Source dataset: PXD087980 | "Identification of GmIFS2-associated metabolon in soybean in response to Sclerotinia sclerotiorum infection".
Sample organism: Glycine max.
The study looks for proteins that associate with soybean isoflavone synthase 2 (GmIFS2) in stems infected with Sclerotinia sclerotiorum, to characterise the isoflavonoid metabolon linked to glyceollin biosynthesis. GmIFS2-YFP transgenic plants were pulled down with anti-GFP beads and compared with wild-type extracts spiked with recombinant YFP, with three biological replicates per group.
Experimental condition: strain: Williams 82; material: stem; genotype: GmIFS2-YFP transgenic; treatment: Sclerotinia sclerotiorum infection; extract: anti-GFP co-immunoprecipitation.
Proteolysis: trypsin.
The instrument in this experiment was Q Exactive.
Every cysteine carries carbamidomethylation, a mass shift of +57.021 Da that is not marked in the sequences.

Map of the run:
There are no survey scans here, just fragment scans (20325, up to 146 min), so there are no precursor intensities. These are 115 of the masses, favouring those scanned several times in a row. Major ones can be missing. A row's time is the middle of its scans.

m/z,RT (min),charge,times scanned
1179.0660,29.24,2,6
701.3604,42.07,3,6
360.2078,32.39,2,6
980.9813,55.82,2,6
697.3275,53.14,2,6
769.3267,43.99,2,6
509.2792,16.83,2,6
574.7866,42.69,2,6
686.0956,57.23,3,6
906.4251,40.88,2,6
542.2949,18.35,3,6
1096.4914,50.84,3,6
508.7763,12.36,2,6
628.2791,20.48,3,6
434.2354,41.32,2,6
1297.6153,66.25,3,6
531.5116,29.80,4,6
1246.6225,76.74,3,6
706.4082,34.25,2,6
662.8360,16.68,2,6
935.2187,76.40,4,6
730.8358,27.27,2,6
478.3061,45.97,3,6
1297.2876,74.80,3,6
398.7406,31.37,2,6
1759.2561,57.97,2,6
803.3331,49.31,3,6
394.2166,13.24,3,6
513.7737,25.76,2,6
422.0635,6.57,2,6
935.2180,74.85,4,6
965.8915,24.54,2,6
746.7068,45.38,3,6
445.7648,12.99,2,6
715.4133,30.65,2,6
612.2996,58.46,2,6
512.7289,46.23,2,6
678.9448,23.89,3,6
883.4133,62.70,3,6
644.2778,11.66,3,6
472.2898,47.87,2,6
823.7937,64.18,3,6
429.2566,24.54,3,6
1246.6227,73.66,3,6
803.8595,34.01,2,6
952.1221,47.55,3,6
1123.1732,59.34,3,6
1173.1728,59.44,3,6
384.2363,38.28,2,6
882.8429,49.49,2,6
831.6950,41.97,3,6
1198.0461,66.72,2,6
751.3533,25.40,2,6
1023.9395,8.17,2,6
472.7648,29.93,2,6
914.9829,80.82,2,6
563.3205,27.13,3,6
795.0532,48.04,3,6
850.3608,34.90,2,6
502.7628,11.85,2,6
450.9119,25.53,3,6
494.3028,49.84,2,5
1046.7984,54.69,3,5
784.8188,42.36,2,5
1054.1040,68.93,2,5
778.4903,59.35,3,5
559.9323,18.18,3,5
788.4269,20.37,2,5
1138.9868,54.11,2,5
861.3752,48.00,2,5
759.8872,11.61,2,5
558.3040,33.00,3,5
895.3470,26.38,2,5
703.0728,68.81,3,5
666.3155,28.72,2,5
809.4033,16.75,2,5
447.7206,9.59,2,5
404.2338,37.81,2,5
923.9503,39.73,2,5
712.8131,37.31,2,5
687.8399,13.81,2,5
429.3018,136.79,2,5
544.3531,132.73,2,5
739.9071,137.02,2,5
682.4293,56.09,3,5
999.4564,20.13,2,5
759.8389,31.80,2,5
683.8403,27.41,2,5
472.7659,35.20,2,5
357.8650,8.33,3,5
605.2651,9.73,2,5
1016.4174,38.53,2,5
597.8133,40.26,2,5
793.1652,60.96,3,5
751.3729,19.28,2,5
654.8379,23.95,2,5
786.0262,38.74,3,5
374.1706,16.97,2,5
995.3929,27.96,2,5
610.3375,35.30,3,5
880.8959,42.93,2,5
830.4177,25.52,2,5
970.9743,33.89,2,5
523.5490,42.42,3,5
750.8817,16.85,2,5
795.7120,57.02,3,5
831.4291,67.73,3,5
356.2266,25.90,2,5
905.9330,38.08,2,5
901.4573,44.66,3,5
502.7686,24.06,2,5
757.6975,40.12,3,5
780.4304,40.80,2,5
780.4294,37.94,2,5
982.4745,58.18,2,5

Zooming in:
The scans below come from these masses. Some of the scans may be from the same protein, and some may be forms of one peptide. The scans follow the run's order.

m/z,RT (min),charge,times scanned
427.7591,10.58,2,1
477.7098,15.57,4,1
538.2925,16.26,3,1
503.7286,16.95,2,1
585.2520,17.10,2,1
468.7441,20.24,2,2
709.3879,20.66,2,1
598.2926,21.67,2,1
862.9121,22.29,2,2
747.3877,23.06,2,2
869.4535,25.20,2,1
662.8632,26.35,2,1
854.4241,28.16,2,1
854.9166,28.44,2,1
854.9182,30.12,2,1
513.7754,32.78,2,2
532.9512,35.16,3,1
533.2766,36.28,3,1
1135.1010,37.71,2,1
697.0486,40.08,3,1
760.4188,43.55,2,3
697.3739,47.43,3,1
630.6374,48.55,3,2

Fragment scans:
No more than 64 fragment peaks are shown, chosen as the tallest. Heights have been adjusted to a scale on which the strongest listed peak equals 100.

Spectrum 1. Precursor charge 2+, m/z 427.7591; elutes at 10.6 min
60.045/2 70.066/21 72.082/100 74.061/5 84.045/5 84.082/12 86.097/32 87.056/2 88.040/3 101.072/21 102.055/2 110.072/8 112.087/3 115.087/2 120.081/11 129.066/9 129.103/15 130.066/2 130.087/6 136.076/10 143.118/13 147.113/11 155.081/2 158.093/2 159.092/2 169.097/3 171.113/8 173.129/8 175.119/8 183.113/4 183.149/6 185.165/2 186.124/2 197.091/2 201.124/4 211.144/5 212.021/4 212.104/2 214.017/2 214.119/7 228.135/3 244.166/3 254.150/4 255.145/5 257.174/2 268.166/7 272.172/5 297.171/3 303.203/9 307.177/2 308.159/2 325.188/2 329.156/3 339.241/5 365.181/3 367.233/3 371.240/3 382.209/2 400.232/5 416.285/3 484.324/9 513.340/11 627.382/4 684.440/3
Assignments: y1+ 147.113 | y3+ 303.203 | y4+ 416.285 | y5+ 513.340 | y5++ 257.174 | y6+ 627.382 | b2+ 129.066 | b3+ 228.135 | y1-H2O+ 129.103 | y1-NH3+ 130.087 | a2+ 101.072 | internal AV-CO 143.118 | internal AV 171.113 | internal PL-CO 183.149 | internal VN-CO 186.124 | internal PL 211.144 | internal NP 212.104 | internal VN 214.119 | internal PLG 268.166 | internal NPL 325.188 | internal PLGV 367.233 | internal AVNP 382.209 | immonium P 70.066 | immonium V 72.082 | immonium K-NH3 84.082 | immonium L/I 86.097 | immonium N 87.056
First choice: GAVNPLGVK
Match confidence: firm
Lower-ranked matches: none found
Source protein: Beta-glucosidase (GLYMA_08G150400, A0A368UJ31)

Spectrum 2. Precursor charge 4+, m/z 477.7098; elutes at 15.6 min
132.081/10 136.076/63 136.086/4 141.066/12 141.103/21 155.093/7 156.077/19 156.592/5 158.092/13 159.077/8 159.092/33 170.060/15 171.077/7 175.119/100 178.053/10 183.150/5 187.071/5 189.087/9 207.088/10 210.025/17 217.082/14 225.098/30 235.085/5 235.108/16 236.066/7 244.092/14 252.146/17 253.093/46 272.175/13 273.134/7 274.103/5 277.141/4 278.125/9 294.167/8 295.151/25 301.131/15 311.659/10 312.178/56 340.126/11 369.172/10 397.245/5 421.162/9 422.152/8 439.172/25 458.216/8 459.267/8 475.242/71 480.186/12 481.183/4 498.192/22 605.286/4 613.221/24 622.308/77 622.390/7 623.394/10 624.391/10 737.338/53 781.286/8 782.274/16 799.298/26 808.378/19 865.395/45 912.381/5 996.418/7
Assignments: y1+ 175.119 | y2+ 312.178 | y2++ 156.592 | y3+ 475.242 | y4+ 622.308 | y4++ 311.659 | y5+ 737.338 | y5++ 369.172 | y6+ 808.378 | y7+ 865.395 | b8+ 912.381 | y1-NH3+ 158.092 | y2-H2O+ 294.167 | y2-NH3+ 295.151 | y3-NH3+ 458.216 | y4-NH3+ 605.286 | a2+ 272.175 | internal TG-H2O 141.066 | internal TG 159.077 | internal ST-H2O 171.077 | internal AD 187.071 | internal ST 189.087 | internal HS-H2O 207.088 | internal HS 225.098 | internal GAD 244.092 | internal DH 253.093 | internal YH-CO 273.134 | internal TGD 274.103 | internal YH 301.131 | internal DHS 340.126 | internal WDH 439.172 | immonium Y 136.076 | immonium W 159.092
First choice: IWDHSTGDMGADFYHR
Match confidence: firm
Lower-ranked matches: none found
Source protein: Beta-glucosidase (GLYMA_08G150400, A0A368UJ31)

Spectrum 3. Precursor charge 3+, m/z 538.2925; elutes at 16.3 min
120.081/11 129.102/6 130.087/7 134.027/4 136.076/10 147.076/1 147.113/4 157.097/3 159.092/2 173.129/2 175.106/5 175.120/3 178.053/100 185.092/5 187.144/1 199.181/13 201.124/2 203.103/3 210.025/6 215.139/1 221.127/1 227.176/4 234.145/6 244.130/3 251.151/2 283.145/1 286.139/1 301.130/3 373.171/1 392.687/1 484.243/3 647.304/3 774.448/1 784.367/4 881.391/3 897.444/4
Assignments: y1+ 147.113 | y2+ 234.145 | y4+ 484.243 | y5+ 647.304 | y6+ 784.367 | y6++ 392.687 | y7+ 897.444 | b2+ 227.176 | y1-H2O+ 129.102 | y1-NH3+ 130.087 | a2+ 199.181 | immonium Y 136.076
First choice: ILTTTSVLHYSYSK
Match confidence: firm
Lower-ranked matches: none found
Source protein: L-ascorbate oxidase (LOC100819758, I1MR46)

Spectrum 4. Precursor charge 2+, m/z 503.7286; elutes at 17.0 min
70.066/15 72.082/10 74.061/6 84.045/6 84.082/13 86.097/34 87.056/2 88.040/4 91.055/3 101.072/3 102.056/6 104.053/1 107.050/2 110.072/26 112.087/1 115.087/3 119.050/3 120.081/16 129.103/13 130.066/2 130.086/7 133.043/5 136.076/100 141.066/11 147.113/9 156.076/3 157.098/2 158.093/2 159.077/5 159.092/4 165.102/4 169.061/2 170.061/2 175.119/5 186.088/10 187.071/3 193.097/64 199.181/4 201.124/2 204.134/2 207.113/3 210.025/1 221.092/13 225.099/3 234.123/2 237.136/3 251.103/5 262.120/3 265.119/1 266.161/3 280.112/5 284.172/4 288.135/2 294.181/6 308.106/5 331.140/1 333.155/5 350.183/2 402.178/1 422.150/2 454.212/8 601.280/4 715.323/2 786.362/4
Assignments: y1+ 147.113 | y2+ 294.181 | y3+ 454.212 | y4+ 601.280 | y5+ 715.323 | y6+ 786.362 | b2+ 221.092 | y1-H2O+ 129.103 | y1-NH3+ 130.086 | a2+ 193.097 | internal AN-CO 158.093 | internal AN 186.088 | internal NF-CO 234.123 | internal NF 262.120 | internal FC-CO 280.112 | internal FC 308.106 | internal ANF 333.155 | internal NFC 422.150 | immonium K-NH3 84.082 | immonium N 87.056 | immonium F 120.081 | immonium C(cam) 133.043 | immonium Y 136.076
First choice: GYANFCFK
Match confidence: firm
Lower-ranked matches: none found
Source protein: Beta-glucosidase (GLYMA_08G150400, A0A368UJ31)

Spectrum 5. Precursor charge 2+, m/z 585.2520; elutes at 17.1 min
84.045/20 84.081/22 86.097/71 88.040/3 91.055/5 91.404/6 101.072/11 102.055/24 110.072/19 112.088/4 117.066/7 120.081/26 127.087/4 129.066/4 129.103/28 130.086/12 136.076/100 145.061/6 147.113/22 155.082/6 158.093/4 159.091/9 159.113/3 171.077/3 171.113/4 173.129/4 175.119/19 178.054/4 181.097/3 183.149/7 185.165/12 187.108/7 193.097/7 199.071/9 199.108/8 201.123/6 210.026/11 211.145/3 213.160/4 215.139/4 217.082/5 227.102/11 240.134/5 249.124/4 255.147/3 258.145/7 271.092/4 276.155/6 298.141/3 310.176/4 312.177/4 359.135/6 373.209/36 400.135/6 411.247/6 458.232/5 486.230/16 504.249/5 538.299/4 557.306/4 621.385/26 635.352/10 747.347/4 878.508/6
Assignments: y1+ 147.113 | y2+ 276.155 | y3+ 373.209 | y4+ 504.249 | y6+ 747.347 | b2+ 145.061 | y1-H2O+ 129.103 | y1-NH3+ 130.086 | y2-H2O+ 258.145 | a2+ 117.066 | internal DGW 359.135 | immonium E-H2O 84.045 | immonium K-NH3 84.081 | immonium D 88.040 | immonium E 102.055 | immonium Y 136.076 | immonium W 159.091
First choice: SGYDGWMPEK
Match confidence: firm
Lower-ranked matches: none found
Source protein: Embryo-specific protein 3 (LOC100527202, I1MCG6)

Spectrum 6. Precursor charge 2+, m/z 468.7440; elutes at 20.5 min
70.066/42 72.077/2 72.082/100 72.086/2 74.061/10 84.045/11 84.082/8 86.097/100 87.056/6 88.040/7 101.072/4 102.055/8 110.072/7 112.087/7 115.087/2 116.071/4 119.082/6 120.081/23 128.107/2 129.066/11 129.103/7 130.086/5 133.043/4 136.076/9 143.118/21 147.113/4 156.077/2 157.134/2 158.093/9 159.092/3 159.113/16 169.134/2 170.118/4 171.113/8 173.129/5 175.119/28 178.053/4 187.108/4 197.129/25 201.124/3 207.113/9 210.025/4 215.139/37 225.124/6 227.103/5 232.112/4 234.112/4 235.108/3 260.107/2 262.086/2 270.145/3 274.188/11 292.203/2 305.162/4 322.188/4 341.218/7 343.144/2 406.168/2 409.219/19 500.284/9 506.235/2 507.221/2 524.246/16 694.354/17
Assignments: y1+ 175.119 | y2+ 322.188 | y3+ 409.219 | y4+ 524.246 | y6+ 694.354 | y1-NH3+ 158.093 | y2-NH3+ 305.162 | y4-H2O+ 506.235 | y4-NH3+ 507.221 | b2-H2O+ 225.124 | a1+ 102.055 | a2+ 215.139 | immonium E-H2O 84.045 | immonium L/I 86.097 | immonium D 88.040 | immonium R-NH3 112.087 | immonium F 120.081
First choice: EIGLDSFR
Match confidence: firm
Lower-ranked matches: none found
Source protein: Beta-glucosidase (GLYMA_08G150400, A0A368UJ31)

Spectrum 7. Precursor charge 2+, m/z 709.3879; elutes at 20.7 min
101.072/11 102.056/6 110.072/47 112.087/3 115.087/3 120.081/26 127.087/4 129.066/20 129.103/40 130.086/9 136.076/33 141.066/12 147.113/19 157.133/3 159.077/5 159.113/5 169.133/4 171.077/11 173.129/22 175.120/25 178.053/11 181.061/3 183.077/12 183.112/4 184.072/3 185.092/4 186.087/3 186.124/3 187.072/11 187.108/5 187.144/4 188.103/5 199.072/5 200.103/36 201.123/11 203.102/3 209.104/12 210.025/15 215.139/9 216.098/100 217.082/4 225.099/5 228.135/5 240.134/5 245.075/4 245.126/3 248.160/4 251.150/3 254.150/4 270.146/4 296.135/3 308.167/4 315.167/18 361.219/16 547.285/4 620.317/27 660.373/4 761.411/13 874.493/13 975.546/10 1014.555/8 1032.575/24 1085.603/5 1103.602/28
Assignments: y1+ 175.120 | y3+ 361.219 | y5+ 547.285 | y6+ 660.373 | y7+ 761.411 | y8+ 874.493 | y9+ 975.546 | y10+ 1032.575 | y11+ 1103.602 | b2+ 216.098 | b3+ 315.167 | y2-NH3+ 245.126 | y10-H2O+ 1014.555 | y11-H2O+ 1085.603 | b2-NH3+ 199.072 | a2+ 188.103 | internal VAG 228.135 | immonium R-NH3 112.087
First choice: TNVAGTLTLADVSR
Match confidence: firm
Lower-ranked matches: none found
Source protein: UDP-glucose 4,6-dehydratase (LOC100789909, I1M2V7)

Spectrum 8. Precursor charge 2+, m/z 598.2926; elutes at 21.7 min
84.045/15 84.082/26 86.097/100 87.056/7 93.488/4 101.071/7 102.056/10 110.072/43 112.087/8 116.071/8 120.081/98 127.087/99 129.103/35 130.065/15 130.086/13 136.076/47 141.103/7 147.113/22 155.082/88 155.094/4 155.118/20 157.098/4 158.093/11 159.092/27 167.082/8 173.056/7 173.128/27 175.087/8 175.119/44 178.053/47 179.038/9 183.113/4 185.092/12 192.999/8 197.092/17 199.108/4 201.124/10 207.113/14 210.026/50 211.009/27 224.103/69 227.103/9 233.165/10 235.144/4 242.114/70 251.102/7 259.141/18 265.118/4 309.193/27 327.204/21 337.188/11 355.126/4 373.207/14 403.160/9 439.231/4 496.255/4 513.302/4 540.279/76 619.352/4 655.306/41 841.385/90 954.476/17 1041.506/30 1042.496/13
Assignments: y1+ 175.119 | y3+ 439.231 | y4+ 540.279 | y5+ 655.306 | y6+ 841.385 | y7+ 954.476 | y8+ 1041.506 | b2+ 155.082 | b3+ 242.114 | y1-NH3+ 158.093 | y2-NH3+ 259.141 | b3-H2O+ 224.103 | b4-H2O+ 337.188 | a2+ 127.087 | internal PS-CO 157.098 | internal PS-H2O 167.082 | internal SI-CO 173.128 | internal SI-H2O 183.113 | internal PS 185.092 | internal SI 201.124 | internal TY 265.118 | internal WDT 403.160 | immonium L/I 86.097 | immonium R-NH3 112.087 | immonium Y 136.076 | immonium W 159.092
First choice: GPSIWDTYTR
Match confidence: firm
Lower-ranked matches: none found
Source protein: Beta-glucosidase (GLYMA_08G150400, A0A368UJ31)

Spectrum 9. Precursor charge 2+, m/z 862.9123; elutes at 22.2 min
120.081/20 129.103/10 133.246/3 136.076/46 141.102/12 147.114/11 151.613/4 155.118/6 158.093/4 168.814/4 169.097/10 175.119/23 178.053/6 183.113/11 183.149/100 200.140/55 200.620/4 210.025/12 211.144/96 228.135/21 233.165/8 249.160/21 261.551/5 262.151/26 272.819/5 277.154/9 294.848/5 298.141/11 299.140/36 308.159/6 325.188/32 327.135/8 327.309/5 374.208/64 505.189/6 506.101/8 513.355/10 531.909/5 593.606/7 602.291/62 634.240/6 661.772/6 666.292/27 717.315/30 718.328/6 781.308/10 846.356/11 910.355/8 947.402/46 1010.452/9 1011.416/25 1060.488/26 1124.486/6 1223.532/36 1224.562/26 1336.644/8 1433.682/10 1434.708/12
Assignments: y1+ 175.119 | y2+ 262.151 | y6+ 666.292 | y7+ 781.308 | y8+ 910.355 | y9+ 1011.416 | y10+ 1124.486 | b2+ 228.135 | b3+ 325.188 | y1-NH3+ 158.093 | y6-CH4SO+ 602.291 | y7-CH4SO+ 717.315 | y8-CH4SO+ 846.356 | y9-CH4SO+ 947.402 | y10-CH4SO+ 1060.488 | y12-CH4SO+ 1336.644 | b3-NH3+ 308.159 | a2+ 200.140 | internal PIY 374.208 | immonium Y 136.076
First choice: NLPIYITEN[Deamidated]GM[Oxidation]AESR
Match confidence: firm
Lower-ranked matches: none found
Source protein: Beta-glucosidase (GLYMA_08G150400, A0A368UJ31)

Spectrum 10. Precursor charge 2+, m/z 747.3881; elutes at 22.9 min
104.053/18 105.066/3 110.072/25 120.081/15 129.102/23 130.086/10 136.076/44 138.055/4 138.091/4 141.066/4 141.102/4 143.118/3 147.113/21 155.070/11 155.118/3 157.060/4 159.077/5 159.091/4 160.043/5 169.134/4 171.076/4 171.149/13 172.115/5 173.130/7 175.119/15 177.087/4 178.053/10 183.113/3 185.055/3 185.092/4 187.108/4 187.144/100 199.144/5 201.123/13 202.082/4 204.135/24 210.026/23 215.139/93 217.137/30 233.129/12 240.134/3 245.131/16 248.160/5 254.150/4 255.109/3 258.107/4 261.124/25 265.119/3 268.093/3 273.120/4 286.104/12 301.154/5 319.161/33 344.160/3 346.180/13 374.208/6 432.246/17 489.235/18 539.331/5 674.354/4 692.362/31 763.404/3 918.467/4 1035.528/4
Assignments: y1+ 147.113 | y2+ 204.135 | y3+ 319.161 | y4+ 432.246 | y6+ 692.362 | y7+ 763.404 | b2+ 215.139 | b3+ 346.180 | y1-H2O+ 129.102 | y1-NH3+ 130.086 | y2-NH3+ 187.108 | a2+ 187.144 | internal SA-H2O 141.066 | internal SA 159.077 | internal NS 202.082 | internal IM-CO 217.137 | internal PY-CO 233.129 | internal IM 245.131 | internal ANS-H2O 255.109 | internal PY 261.124 | internal ANS 273.120 | internal ANSA 344.160 | internal PYI 374.208 | internal PYIN[Deamidated] 489.235 | immonium M 104.053 | immonium Y 136.076
First choice: TIMLANSAPYIN[Deamidated]GK
Match confidence: firm
Lower-ranked matches: none found
Source protein: L-ascorbate oxidase (LOC100819758, I1MR46)

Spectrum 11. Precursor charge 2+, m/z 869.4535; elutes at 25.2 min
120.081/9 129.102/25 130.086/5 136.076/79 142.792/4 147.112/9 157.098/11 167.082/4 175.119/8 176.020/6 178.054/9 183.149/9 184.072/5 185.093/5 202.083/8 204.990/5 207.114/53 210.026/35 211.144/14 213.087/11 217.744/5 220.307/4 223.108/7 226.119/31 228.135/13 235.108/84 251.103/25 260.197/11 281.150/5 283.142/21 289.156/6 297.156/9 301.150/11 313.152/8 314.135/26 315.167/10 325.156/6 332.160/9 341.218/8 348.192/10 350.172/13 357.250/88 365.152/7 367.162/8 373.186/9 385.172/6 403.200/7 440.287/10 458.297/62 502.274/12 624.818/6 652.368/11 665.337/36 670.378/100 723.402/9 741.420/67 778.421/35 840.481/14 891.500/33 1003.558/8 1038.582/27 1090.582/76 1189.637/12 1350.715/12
Assignments: y1+ 147.112 | y2+ 260.197 | y3+ 357.250 | y4+ 458.297 | y6+ 670.378 | y7+ 741.420 | y8+ 840.481 | y9+ 1003.558 | y9++ 502.274 | y10+ 1090.582 | y11+ 1189.637 | b2+ 235.108 | b3+ 348.192 | y1-H2O+ 129.102 | y1-NH3+ 130.086 | y4-H2O+ 440.287 | y6-H2O+ 652.368 | y7-H2O+ 723.402 | a2+ 207.114 | internal PL-CO 183.149 | internal NS-H2O 184.072 | internal PD-CO 185.093 | internal NS 202.083 | internal PL 211.144 | internal PD 213.087 | internal SY-CO 223.108 | internal IN 228.135 | internal SY 251.103 | internal NSV-H2O 283.142 | internal INS-H2O 297.156 | internal NSV 301.150 | internal PDT 314.135 | internal INS 315.167 | internal VSY-H2O 332.160 | internal VSY 350.172 | internal APDT 385.172 | immonium Y 136.076
First choice: YAINSVSYVAPDTPLK
Match confidence: good
Lower-ranked matches: none found
Source protein: a variant or close relative of L-ascorbate oxidase (LOC100819758, I1MR46)

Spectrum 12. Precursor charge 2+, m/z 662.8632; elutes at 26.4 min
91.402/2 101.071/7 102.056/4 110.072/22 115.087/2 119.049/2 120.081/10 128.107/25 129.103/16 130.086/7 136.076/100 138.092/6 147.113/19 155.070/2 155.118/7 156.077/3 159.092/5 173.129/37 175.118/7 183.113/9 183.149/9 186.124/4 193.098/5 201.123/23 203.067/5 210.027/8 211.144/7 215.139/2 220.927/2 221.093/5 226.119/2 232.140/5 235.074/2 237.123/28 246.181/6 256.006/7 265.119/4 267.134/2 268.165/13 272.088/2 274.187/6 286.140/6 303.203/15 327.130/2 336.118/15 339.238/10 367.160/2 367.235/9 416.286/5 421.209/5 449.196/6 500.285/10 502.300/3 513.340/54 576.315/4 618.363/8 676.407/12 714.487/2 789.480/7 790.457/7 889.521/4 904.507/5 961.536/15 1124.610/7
Assignments: y1+ 147.113 | y2+ 246.181 | y3+ 303.203 | y4+ 416.286 | y5+ 513.340 | y6+ 676.407 | y7+ 789.480 | y8+ 904.507 | y9+ 961.536 | b2+ 201.123 | b4+ 421.209 | y1-H2O+ 129.103 | y1-NH3+ 130.086 | b2-H2O+ 183.113 | a2+ 173.129 | internal PL-CO 183.149 | internal YG-CO 193.098 | internal PL 211.144 | internal YG 221.093 | internal TY-CO 237.123 | internal TY 265.119 | internal PLG 268.165 | internal GDI 286.140 | internal YGD 336.118 | internal PLGV 367.235 | immonium Y 136.076
First choice: VTYGDIYPLGVK
Match confidence: firm
Lower-ranked matches: none found
Source protein: L-ascorbate oxidase (LOC100819758, I1MR46)

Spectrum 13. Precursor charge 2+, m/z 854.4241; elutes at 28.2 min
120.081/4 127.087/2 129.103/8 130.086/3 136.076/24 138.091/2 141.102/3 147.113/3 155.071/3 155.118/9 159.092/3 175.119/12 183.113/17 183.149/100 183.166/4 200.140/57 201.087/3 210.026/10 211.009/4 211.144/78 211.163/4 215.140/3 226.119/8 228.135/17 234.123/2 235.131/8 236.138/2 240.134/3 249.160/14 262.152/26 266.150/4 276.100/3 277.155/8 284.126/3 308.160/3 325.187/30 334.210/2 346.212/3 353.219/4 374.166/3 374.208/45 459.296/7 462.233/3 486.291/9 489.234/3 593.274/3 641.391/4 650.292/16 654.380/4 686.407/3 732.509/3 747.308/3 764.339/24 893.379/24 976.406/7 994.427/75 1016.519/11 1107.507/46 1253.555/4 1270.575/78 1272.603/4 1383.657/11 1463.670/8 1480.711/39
Relative to scan 9, this peptide measures about 16.98 Da lighter. The peaks in common include scan 9's b2+, b3+, y1+ and y2+. Moved by the same mass: scan 9's y7+ to 764.339, y8+ to 893.379, y9+ to 994.427, y10+ to 1107.507.
Assignments: y1+ 175.119 | y2+ 262.152 | y4+ 462.233 | y5+ 593.274 | y6+ 650.292 | y7+ 764.339 | y8+ 893.379 | y9+ 994.427 | y10+ 1107.507 | y11+ 1270.575 | y12+ 1383.657 | y13+ 1480.711 | b2+ 228.135 | b3+ 325.187 | y3-NH3+ 374.166 | y7-NH3+ 747.308 | y9-H2O+ 976.406 | y11-NH3+ 1253.555 | y13-NH3+ 1463.670 | b3-NH3+ 308.160 | a2+ 200.140 | internal LP-CO 183.149 | internal AE 201.087 | internal LP 211.144 | internal IT 215.140 | internal IY-CO 249.160 | internal IY 277.155 | internal PIY 374.208 | immonium Y 136.076
First choice: NLPIYITENGMAESR
Match confidence: firm
Lower-ranked matches: none found
Source protein: Beta-glucosidase (GLYMA_08G150400, A0A368UJ31)

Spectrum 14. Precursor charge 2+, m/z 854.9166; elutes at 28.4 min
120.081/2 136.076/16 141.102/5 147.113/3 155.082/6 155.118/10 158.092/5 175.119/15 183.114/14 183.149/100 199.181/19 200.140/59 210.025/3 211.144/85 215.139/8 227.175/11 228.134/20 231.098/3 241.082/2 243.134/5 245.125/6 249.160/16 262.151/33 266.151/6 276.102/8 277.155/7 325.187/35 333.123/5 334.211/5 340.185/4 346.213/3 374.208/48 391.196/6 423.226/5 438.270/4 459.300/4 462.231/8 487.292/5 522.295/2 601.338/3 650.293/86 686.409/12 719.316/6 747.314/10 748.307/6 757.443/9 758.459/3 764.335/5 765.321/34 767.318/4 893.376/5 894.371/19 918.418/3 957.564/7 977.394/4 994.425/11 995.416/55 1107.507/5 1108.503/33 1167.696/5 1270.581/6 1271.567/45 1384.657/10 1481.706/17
Against scan 13, this peptide measures about 0.99 Da heavier. Shared peaks include that scan's b2+, b3+, y1+, y2+, y4+ and y6+. Shifted by that mass: scan 13's y7+ to 765.321, y8+ to 894.371, y9+ to 995.416, y10+ to 1108.503, y11+ to 1271.567.
Assignments: y1+ 175.119 | y2+ 262.151 | y3+ 391.196 | y4+ 462.231 | y6+ 650.293 | y7+ 765.321 | y8+ 894.371 | y9+ 995.416 | y10+ 1108.503 | y11+ 1271.567 | y12+ 1384.657 | y13+ 1481.706 | b2+ 228.134 | b3+ 325.187 | b4+ 438.270 | b5+ 601.338 | y1-NH3+ 158.092 | y2-NH3+ 245.125 | y7-H2O+ 747.314 | y7-NH3+ 748.307 | y9-H2O+ 977.394 | a2+ 200.140 | internal LP-CO 183.149 | internal LP 211.144 | internal IT 215.139 | internal TE 231.098 | internal IY-CO 249.160 | internal IY 277.155 | internal PIY 374.208 | internal LPIY 487.292 | immonium Y 136.076
First choice: NLPIYITEN[Deamidated]GMAESR
Match confidence: firm
Lower-ranked matches: none found
Source protein: Beta-glucosidase (GLYMA_08G150400, A0A368UJ31)

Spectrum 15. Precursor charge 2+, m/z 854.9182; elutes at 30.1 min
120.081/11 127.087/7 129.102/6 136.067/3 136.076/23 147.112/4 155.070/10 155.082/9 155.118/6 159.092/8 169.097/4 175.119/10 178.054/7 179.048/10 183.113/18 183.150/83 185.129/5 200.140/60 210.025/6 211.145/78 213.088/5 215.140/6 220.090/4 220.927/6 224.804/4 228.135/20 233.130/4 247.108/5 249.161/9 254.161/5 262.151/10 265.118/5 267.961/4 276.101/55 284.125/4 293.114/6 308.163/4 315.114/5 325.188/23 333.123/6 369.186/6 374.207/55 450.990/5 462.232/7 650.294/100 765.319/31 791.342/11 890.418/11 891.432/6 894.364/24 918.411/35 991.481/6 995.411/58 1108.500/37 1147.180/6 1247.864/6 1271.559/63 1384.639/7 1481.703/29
The same precursor as scan 14, but 2 min later. Recurring here: scan 14's y6+, y7+, y8+, y9+, y10+, y11+, y12+ and y13+.
Assignments: y1+ 175.119 | y2+ 262.151 | y4+ 462.232 | y6+ 650.294 | y7+ 765.319 | y8+ 894.364 | y9+ 995.411 | y10+ 1108.500 | y11+ 1271.559 | y12+ 1384.639 | y13+ 1481.703 | b2+ 228.135 | b3+ 325.188 | b3-NH3+ 308.163 | a2+ 200.140 | internal LP-CO 183.150 | internal LP 211.145 | internal IT 215.140 | internal PIY 374.207 | immonium Y 136.076
First choice: NLPIYITEN[Deamidated]GMAESR
Match confidence: firm
Lower-ranked matches: none found
Source protein: Beta-glucosidase (GLYMA_08G150400, A0A368UJ31)

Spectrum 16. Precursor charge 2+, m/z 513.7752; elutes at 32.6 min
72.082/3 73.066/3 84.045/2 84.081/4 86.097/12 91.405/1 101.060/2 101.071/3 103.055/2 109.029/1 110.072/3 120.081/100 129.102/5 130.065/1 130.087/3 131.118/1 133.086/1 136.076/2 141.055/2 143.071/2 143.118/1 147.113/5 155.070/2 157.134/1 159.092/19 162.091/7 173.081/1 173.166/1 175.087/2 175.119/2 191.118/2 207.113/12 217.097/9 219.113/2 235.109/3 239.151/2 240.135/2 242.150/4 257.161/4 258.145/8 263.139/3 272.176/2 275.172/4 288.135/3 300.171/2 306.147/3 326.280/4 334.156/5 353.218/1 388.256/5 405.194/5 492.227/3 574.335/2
Assignments: y1+ 147.113 | y2+ 275.172 | y3+ 388.256 | y4+ 574.335 | b2+ 235.109 | b3+ 306.147 | y1-H2O+ 129.102 | y1-NH3+ 130.087 | y2-H2O+ 257.161 | y2-NH3+ 258.145 | b2-H2O+ 217.097 | b3-H2O+ 288.135 | a2+ 207.113 | internal AF-CO 191.118 | internal AF 219.113 | internal LQ 242.150 | internal WL-CO 272.176 | internal WL 300.171 | internal FW 334.156 | internal AFW 405.194 | internal SAFW 492.227 | immonium Q-NH3 84.045 | immonium K-NH3 84.081 | immonium L/I 86.097 | immonium Q 101.071 | immonium F 120.081 | immonium W 159.092
First choice: FSAFWLQK
Match confidence: firm
Lower-ranked matches: none found
Source protein: Beta-glucosidase (GLYMA_08G150400, A0A368UJ31)

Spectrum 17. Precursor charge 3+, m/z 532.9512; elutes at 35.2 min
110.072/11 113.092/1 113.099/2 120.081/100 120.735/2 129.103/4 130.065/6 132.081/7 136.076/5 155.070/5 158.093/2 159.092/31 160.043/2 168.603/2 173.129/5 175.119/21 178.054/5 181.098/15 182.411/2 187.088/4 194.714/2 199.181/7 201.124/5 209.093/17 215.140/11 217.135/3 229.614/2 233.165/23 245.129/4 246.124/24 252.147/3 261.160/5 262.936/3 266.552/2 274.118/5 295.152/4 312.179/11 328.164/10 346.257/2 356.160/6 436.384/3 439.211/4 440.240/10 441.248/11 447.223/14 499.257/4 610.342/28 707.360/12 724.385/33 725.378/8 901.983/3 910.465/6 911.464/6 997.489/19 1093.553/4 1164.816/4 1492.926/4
Assignments: y1+ 175.119 | y2+ 312.179 | y3+ 440.240 | y5+ 610.342 | y6+ 724.385 | y7+ 910.465 | y8+ 997.489 | y8++ 499.257 | y1-NH3+ 158.093 | y2-NH3+ 295.152 | y6-NH3+ 707.360 | y7-NH3++ 447.223 | y9-NH3+ 1093.553 | b2-H2O+ 209.093 | b3-H2O+ 356.160 | internal IS-CO 173.129 | internal IS 201.124 | internal PF-CO 217.135 | internal FL-CO 233.165 | internal PF 245.129 | internal SW-CO 246.124 | internal FL 261.160 | internal SW 274.118 | immonium H 110.072 | immonium F 120.081 | immonium W 159.092 | y7+ 13C 911.464
First choice: EPFLISWNGLQHR
Match confidence: firm
Lower-ranked matches: none found
Source protein: L-ascorbate oxidase (LOC100819758, I1MR46)

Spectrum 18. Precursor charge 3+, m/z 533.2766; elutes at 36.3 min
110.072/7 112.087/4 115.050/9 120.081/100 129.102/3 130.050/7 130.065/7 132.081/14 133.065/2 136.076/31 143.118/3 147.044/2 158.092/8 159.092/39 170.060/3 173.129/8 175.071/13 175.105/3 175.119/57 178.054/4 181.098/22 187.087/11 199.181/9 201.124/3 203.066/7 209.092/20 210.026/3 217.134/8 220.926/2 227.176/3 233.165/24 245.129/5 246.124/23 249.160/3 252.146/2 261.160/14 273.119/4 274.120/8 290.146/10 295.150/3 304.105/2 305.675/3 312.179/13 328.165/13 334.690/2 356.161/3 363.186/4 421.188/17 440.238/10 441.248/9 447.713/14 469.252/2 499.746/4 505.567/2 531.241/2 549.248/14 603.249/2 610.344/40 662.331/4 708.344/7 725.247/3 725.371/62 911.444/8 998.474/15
Against scan 17, this peptide measures about 0.98 Da heavier. Recurring here: that scan's y1+, y2+, y3+ and y5+. Shifted by that mass, divided by the ion's charge: that scan's y6+ to 725.371, y7+ to 911.444, y8+ to 998.474, y8++ to 499.746.
Assignments: y1+ 175.119 | y2+ 312.179 | y3+ 440.238 | y5+ 610.344 | y5++ 305.675 | y6+ 725.371 | y6++ 363.186 | y7+ 911.444 | y8+ 998.474 | y8++ 499.746 | y1-NH3+ 158.092 | y2-NH3+ 295.150 | y6-NH3+ 708.344 | y7-NH3++ 447.713 | b2-H2O+ 209.092 | b3-H2O+ 356.161 | b4-H2O+ 469.252 | internal IS-CO 173.129 | internal LI-CO 199.181 | internal IS 201.124 | internal PF-CO 217.134 | internal LI 227.176 | internal FL-CO 233.165 | internal PF 245.129 | internal SW-CO 246.124 | internal FL 261.160 | internal SW 274.120 | immonium H 110.072 | immonium R-NH3 112.087 | immonium F 120.081 | immonium W 159.092
First choice: EPFLISWN[Deamidated]GLQHR
Match confidence: firm
Lower-ranked matches: none found
Source protein: L-ascorbate oxidase (LOC100819758, I1MR46)

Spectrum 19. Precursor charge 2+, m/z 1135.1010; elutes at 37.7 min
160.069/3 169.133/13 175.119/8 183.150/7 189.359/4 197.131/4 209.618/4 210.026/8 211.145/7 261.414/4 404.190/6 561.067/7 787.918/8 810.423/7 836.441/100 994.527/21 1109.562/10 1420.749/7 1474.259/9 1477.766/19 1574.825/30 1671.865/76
Assignments: y1+ 175.119 | y7+ 810.423 | y9+ 994.527 | y10+ 1109.562 | y13+ 1420.749 | y14+ 1477.766 | y15+ 1574.825 | y15++ 787.918 | y16+ 1671.865 | y16++ 836.441 | internal PV-CO 169.133 | internal PV 197.131
First choice: TGVSGPVPPGPTLDIASSVYQAR
Match confidence: good
Lower-ranked matches: none found
Source protein: L-ascorbate oxidase (LOC100819758, I1MR46)

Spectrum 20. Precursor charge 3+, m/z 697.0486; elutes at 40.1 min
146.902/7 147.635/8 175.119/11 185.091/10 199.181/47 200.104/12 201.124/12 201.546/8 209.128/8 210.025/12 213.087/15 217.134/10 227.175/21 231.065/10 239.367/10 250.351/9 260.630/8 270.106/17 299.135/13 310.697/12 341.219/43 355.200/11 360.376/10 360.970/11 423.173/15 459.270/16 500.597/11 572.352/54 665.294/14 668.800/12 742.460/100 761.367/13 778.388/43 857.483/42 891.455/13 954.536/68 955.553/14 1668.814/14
Assignments: y1+ 175.119 | y4+ 459.270 | y5+ 572.352 | y7+ 742.460 | y8+ 857.483 | y9+ 954.536 | b2+ 227.175 | b7+ 778.388 | b7-NH3+ 761.367 | a2+ 199.181 | internal PD-CO 185.091 | internal PD 213.087 | internal PDG 270.106 | internal LIN 341.219 | internal NGHN 423.173
First choice: LLENGHNLPFPDGLLINGR
Match confidence: firm
Lower-ranked matches: none found
Source protein: L-ascorbate oxidase (LOC100819758, I1MR46)

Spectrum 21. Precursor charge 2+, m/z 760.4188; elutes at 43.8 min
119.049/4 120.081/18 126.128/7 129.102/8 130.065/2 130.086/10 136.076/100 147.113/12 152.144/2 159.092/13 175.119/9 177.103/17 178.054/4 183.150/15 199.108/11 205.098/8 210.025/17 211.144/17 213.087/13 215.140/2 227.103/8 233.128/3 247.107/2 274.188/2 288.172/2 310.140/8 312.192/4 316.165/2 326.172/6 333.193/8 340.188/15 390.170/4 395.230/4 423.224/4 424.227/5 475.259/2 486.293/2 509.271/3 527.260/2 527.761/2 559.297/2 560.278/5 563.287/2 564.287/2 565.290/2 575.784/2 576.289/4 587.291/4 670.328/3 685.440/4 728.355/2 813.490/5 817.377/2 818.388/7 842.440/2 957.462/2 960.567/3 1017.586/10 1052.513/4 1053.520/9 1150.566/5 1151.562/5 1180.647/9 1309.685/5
Assignments: no assignments
First choice: none found

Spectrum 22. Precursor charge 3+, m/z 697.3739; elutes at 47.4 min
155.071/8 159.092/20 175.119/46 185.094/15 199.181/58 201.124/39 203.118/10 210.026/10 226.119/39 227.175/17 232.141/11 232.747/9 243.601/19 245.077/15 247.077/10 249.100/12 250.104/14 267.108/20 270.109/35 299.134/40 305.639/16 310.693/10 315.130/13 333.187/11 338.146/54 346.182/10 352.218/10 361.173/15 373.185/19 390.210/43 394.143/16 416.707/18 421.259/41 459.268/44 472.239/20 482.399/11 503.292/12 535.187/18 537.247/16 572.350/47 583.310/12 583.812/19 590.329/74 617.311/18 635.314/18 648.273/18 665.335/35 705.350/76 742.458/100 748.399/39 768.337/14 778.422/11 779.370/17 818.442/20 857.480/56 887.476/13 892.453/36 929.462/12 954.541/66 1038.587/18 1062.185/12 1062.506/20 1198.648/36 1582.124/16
Against scan 20, the neutral mass is about 0.98 Da heavier. The peaks in common include that scan's b2+, y1+, y4+, y5+, y7+, y8+ and y9+. Shifted by that mass: scan 20's b7+ to 779.370.
Assignments: y1+ 175.119 | y2+ 232.141 | y3+ 346.182 | y4+ 459.268 | y5+ 572.350 | y7+ 742.458 | y8+ 857.480 | y9+ 954.541 | y11+ 1198.648 | b2+ 227.175 | b6+ 665.335 | b7+ 779.370 | b8+ 892.453 | b11++ 617.311 | a2+ 199.181 | internal PDG 270.109
First choice: LLEN[Deamidated]GHNLPFPDGLLINGR
Match confidence: good
Lower-ranked matches: none found
Source protein: L-ascorbate oxidase (LOC100819758, I1MR46)

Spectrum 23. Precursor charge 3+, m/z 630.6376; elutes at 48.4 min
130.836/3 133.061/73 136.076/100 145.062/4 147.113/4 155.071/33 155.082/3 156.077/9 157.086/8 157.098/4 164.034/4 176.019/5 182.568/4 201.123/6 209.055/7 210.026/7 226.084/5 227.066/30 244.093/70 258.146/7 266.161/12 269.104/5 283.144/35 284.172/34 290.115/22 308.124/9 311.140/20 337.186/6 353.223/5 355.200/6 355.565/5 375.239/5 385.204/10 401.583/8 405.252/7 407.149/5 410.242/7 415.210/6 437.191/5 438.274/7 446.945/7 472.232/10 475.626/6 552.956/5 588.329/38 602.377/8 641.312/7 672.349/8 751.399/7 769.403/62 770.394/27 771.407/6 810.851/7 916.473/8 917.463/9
Assignments: y1+ 147.113 | y2+ 284.172 | y3+ 415.210 | y4+ 472.232 | y6+ 672.349 | y7+ 769.403 | y7++ 385.204 | y8+ 916.473 | b2+ 244.093 | y2-H2O+ 266.161 | y7-H2O+ 751.399 | b2-H2O+ 226.084 | b2-NH3+ 227.066 | internal GS 145.062 | internal SL 201.123 | internal IGS 258.146 | internal YF-CO 283.144 | internal GSY-H2O 290.115 | internal GSY 308.124 | internal YF 311.140 | internal PSLG 355.200 | immonium Y 136.076
First choice: DQIGSYFYFPSLGMHK
Match confidence: firm
Lower-ranked matches: none found
Source protein: L-ascorbate oxidase (LOC100819758, I1MR46)

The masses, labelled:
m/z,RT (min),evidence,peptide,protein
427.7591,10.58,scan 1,GAVNPLGVK,Beta-glucosidase (A0A368UJ31)
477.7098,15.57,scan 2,IWDHSTGDMGADFYHR,Beta-glucosidase (A0A368UJ31)
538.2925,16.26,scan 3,ILTTTSVLHYSYSK,L-ascorbate oxidase (I1MR46)
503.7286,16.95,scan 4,GYANFCFK,Beta-glucosidase (A0A368UJ31)
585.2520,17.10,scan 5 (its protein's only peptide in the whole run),SGYDGWMPEK,Embryo-specific protein 3 (I1MCG6) (rests on one peptide)
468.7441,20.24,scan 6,EIGLDSFR,Beta-glucosidase (A0A368UJ31)
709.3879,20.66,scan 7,TNVAGTLTLADVSR,"UDP-glucose 4,6-dehydratase (I1M2V7)"
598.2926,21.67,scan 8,GPSIWDTYTR,Beta-glucosidase (A0A368UJ31)
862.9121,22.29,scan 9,NLPIYITEN[Deamidated]GM[Oxidation]AESR,Beta-glucosidase (A0A368UJ31)
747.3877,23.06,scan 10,TIMLANSAPYIN[Deamidated]GK,L-ascorbate oxidase (I1MR46)
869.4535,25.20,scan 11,YAINSVSYVAPDTPLK,a variant or close relative of L-ascorbate oxidase (I1MR46)
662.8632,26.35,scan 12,VTYGDIYPLGVK,L-ascorbate oxidase (I1MR46)
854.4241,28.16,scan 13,NLPIYITENGMAESR,Beta-glucosidase (A0A368UJ31)
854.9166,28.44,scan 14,NLPIYITEN[Deamidated]GMAESR,Beta-glucosidase (A0A368UJ31)
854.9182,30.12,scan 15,NLPIYITEN[Deamidated]GMAESR,Beta-glucosidase (A0A368UJ31)
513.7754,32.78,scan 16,FSAFWLQK,Beta-glucosidase (A0A368UJ31)
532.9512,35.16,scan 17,EPFLISWNGLQHR,L-ascorbate oxidase (I1MR46)
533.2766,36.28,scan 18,EPFLISWN[Deamidated]GLQHR,L-ascorbate oxidase (I1MR46)
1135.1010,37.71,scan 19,TGVSGPVPPGPTLDIASSVYQAR,L-ascorbate oxidase (I1MR46)
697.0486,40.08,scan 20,LLENGHNLPFPDGLLINGR,L-ascorbate oxidase (I1MR46)
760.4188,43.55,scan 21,unassigned,-
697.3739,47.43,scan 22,LLEN[Deamidated]GHNLPFPDGLLINGR,L-ascorbate oxidase (I1MR46)
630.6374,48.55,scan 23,DQIGSYFYFPSLGMHK,L-ascorbate oxidase (I1MR46)

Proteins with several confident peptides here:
- Scans 1, 2, 4, 6, 8, 9, 13, 14, 15 and 16: 7 peptides of Beta-glucosidase (GLYMA_08G150400, A0A368UJ31). These scans cover residues 50-59, 65-80, 90-97, 111-119, 166-173, 343-357 and 432-439 of its 443 residues.
- Scans 3, 10, 11, 12, 17, 18, 19, 20, 22 and 23: 8 peptides of L-ascorbate oxidase (LOC100819758, I1MR46) or of its close relatives.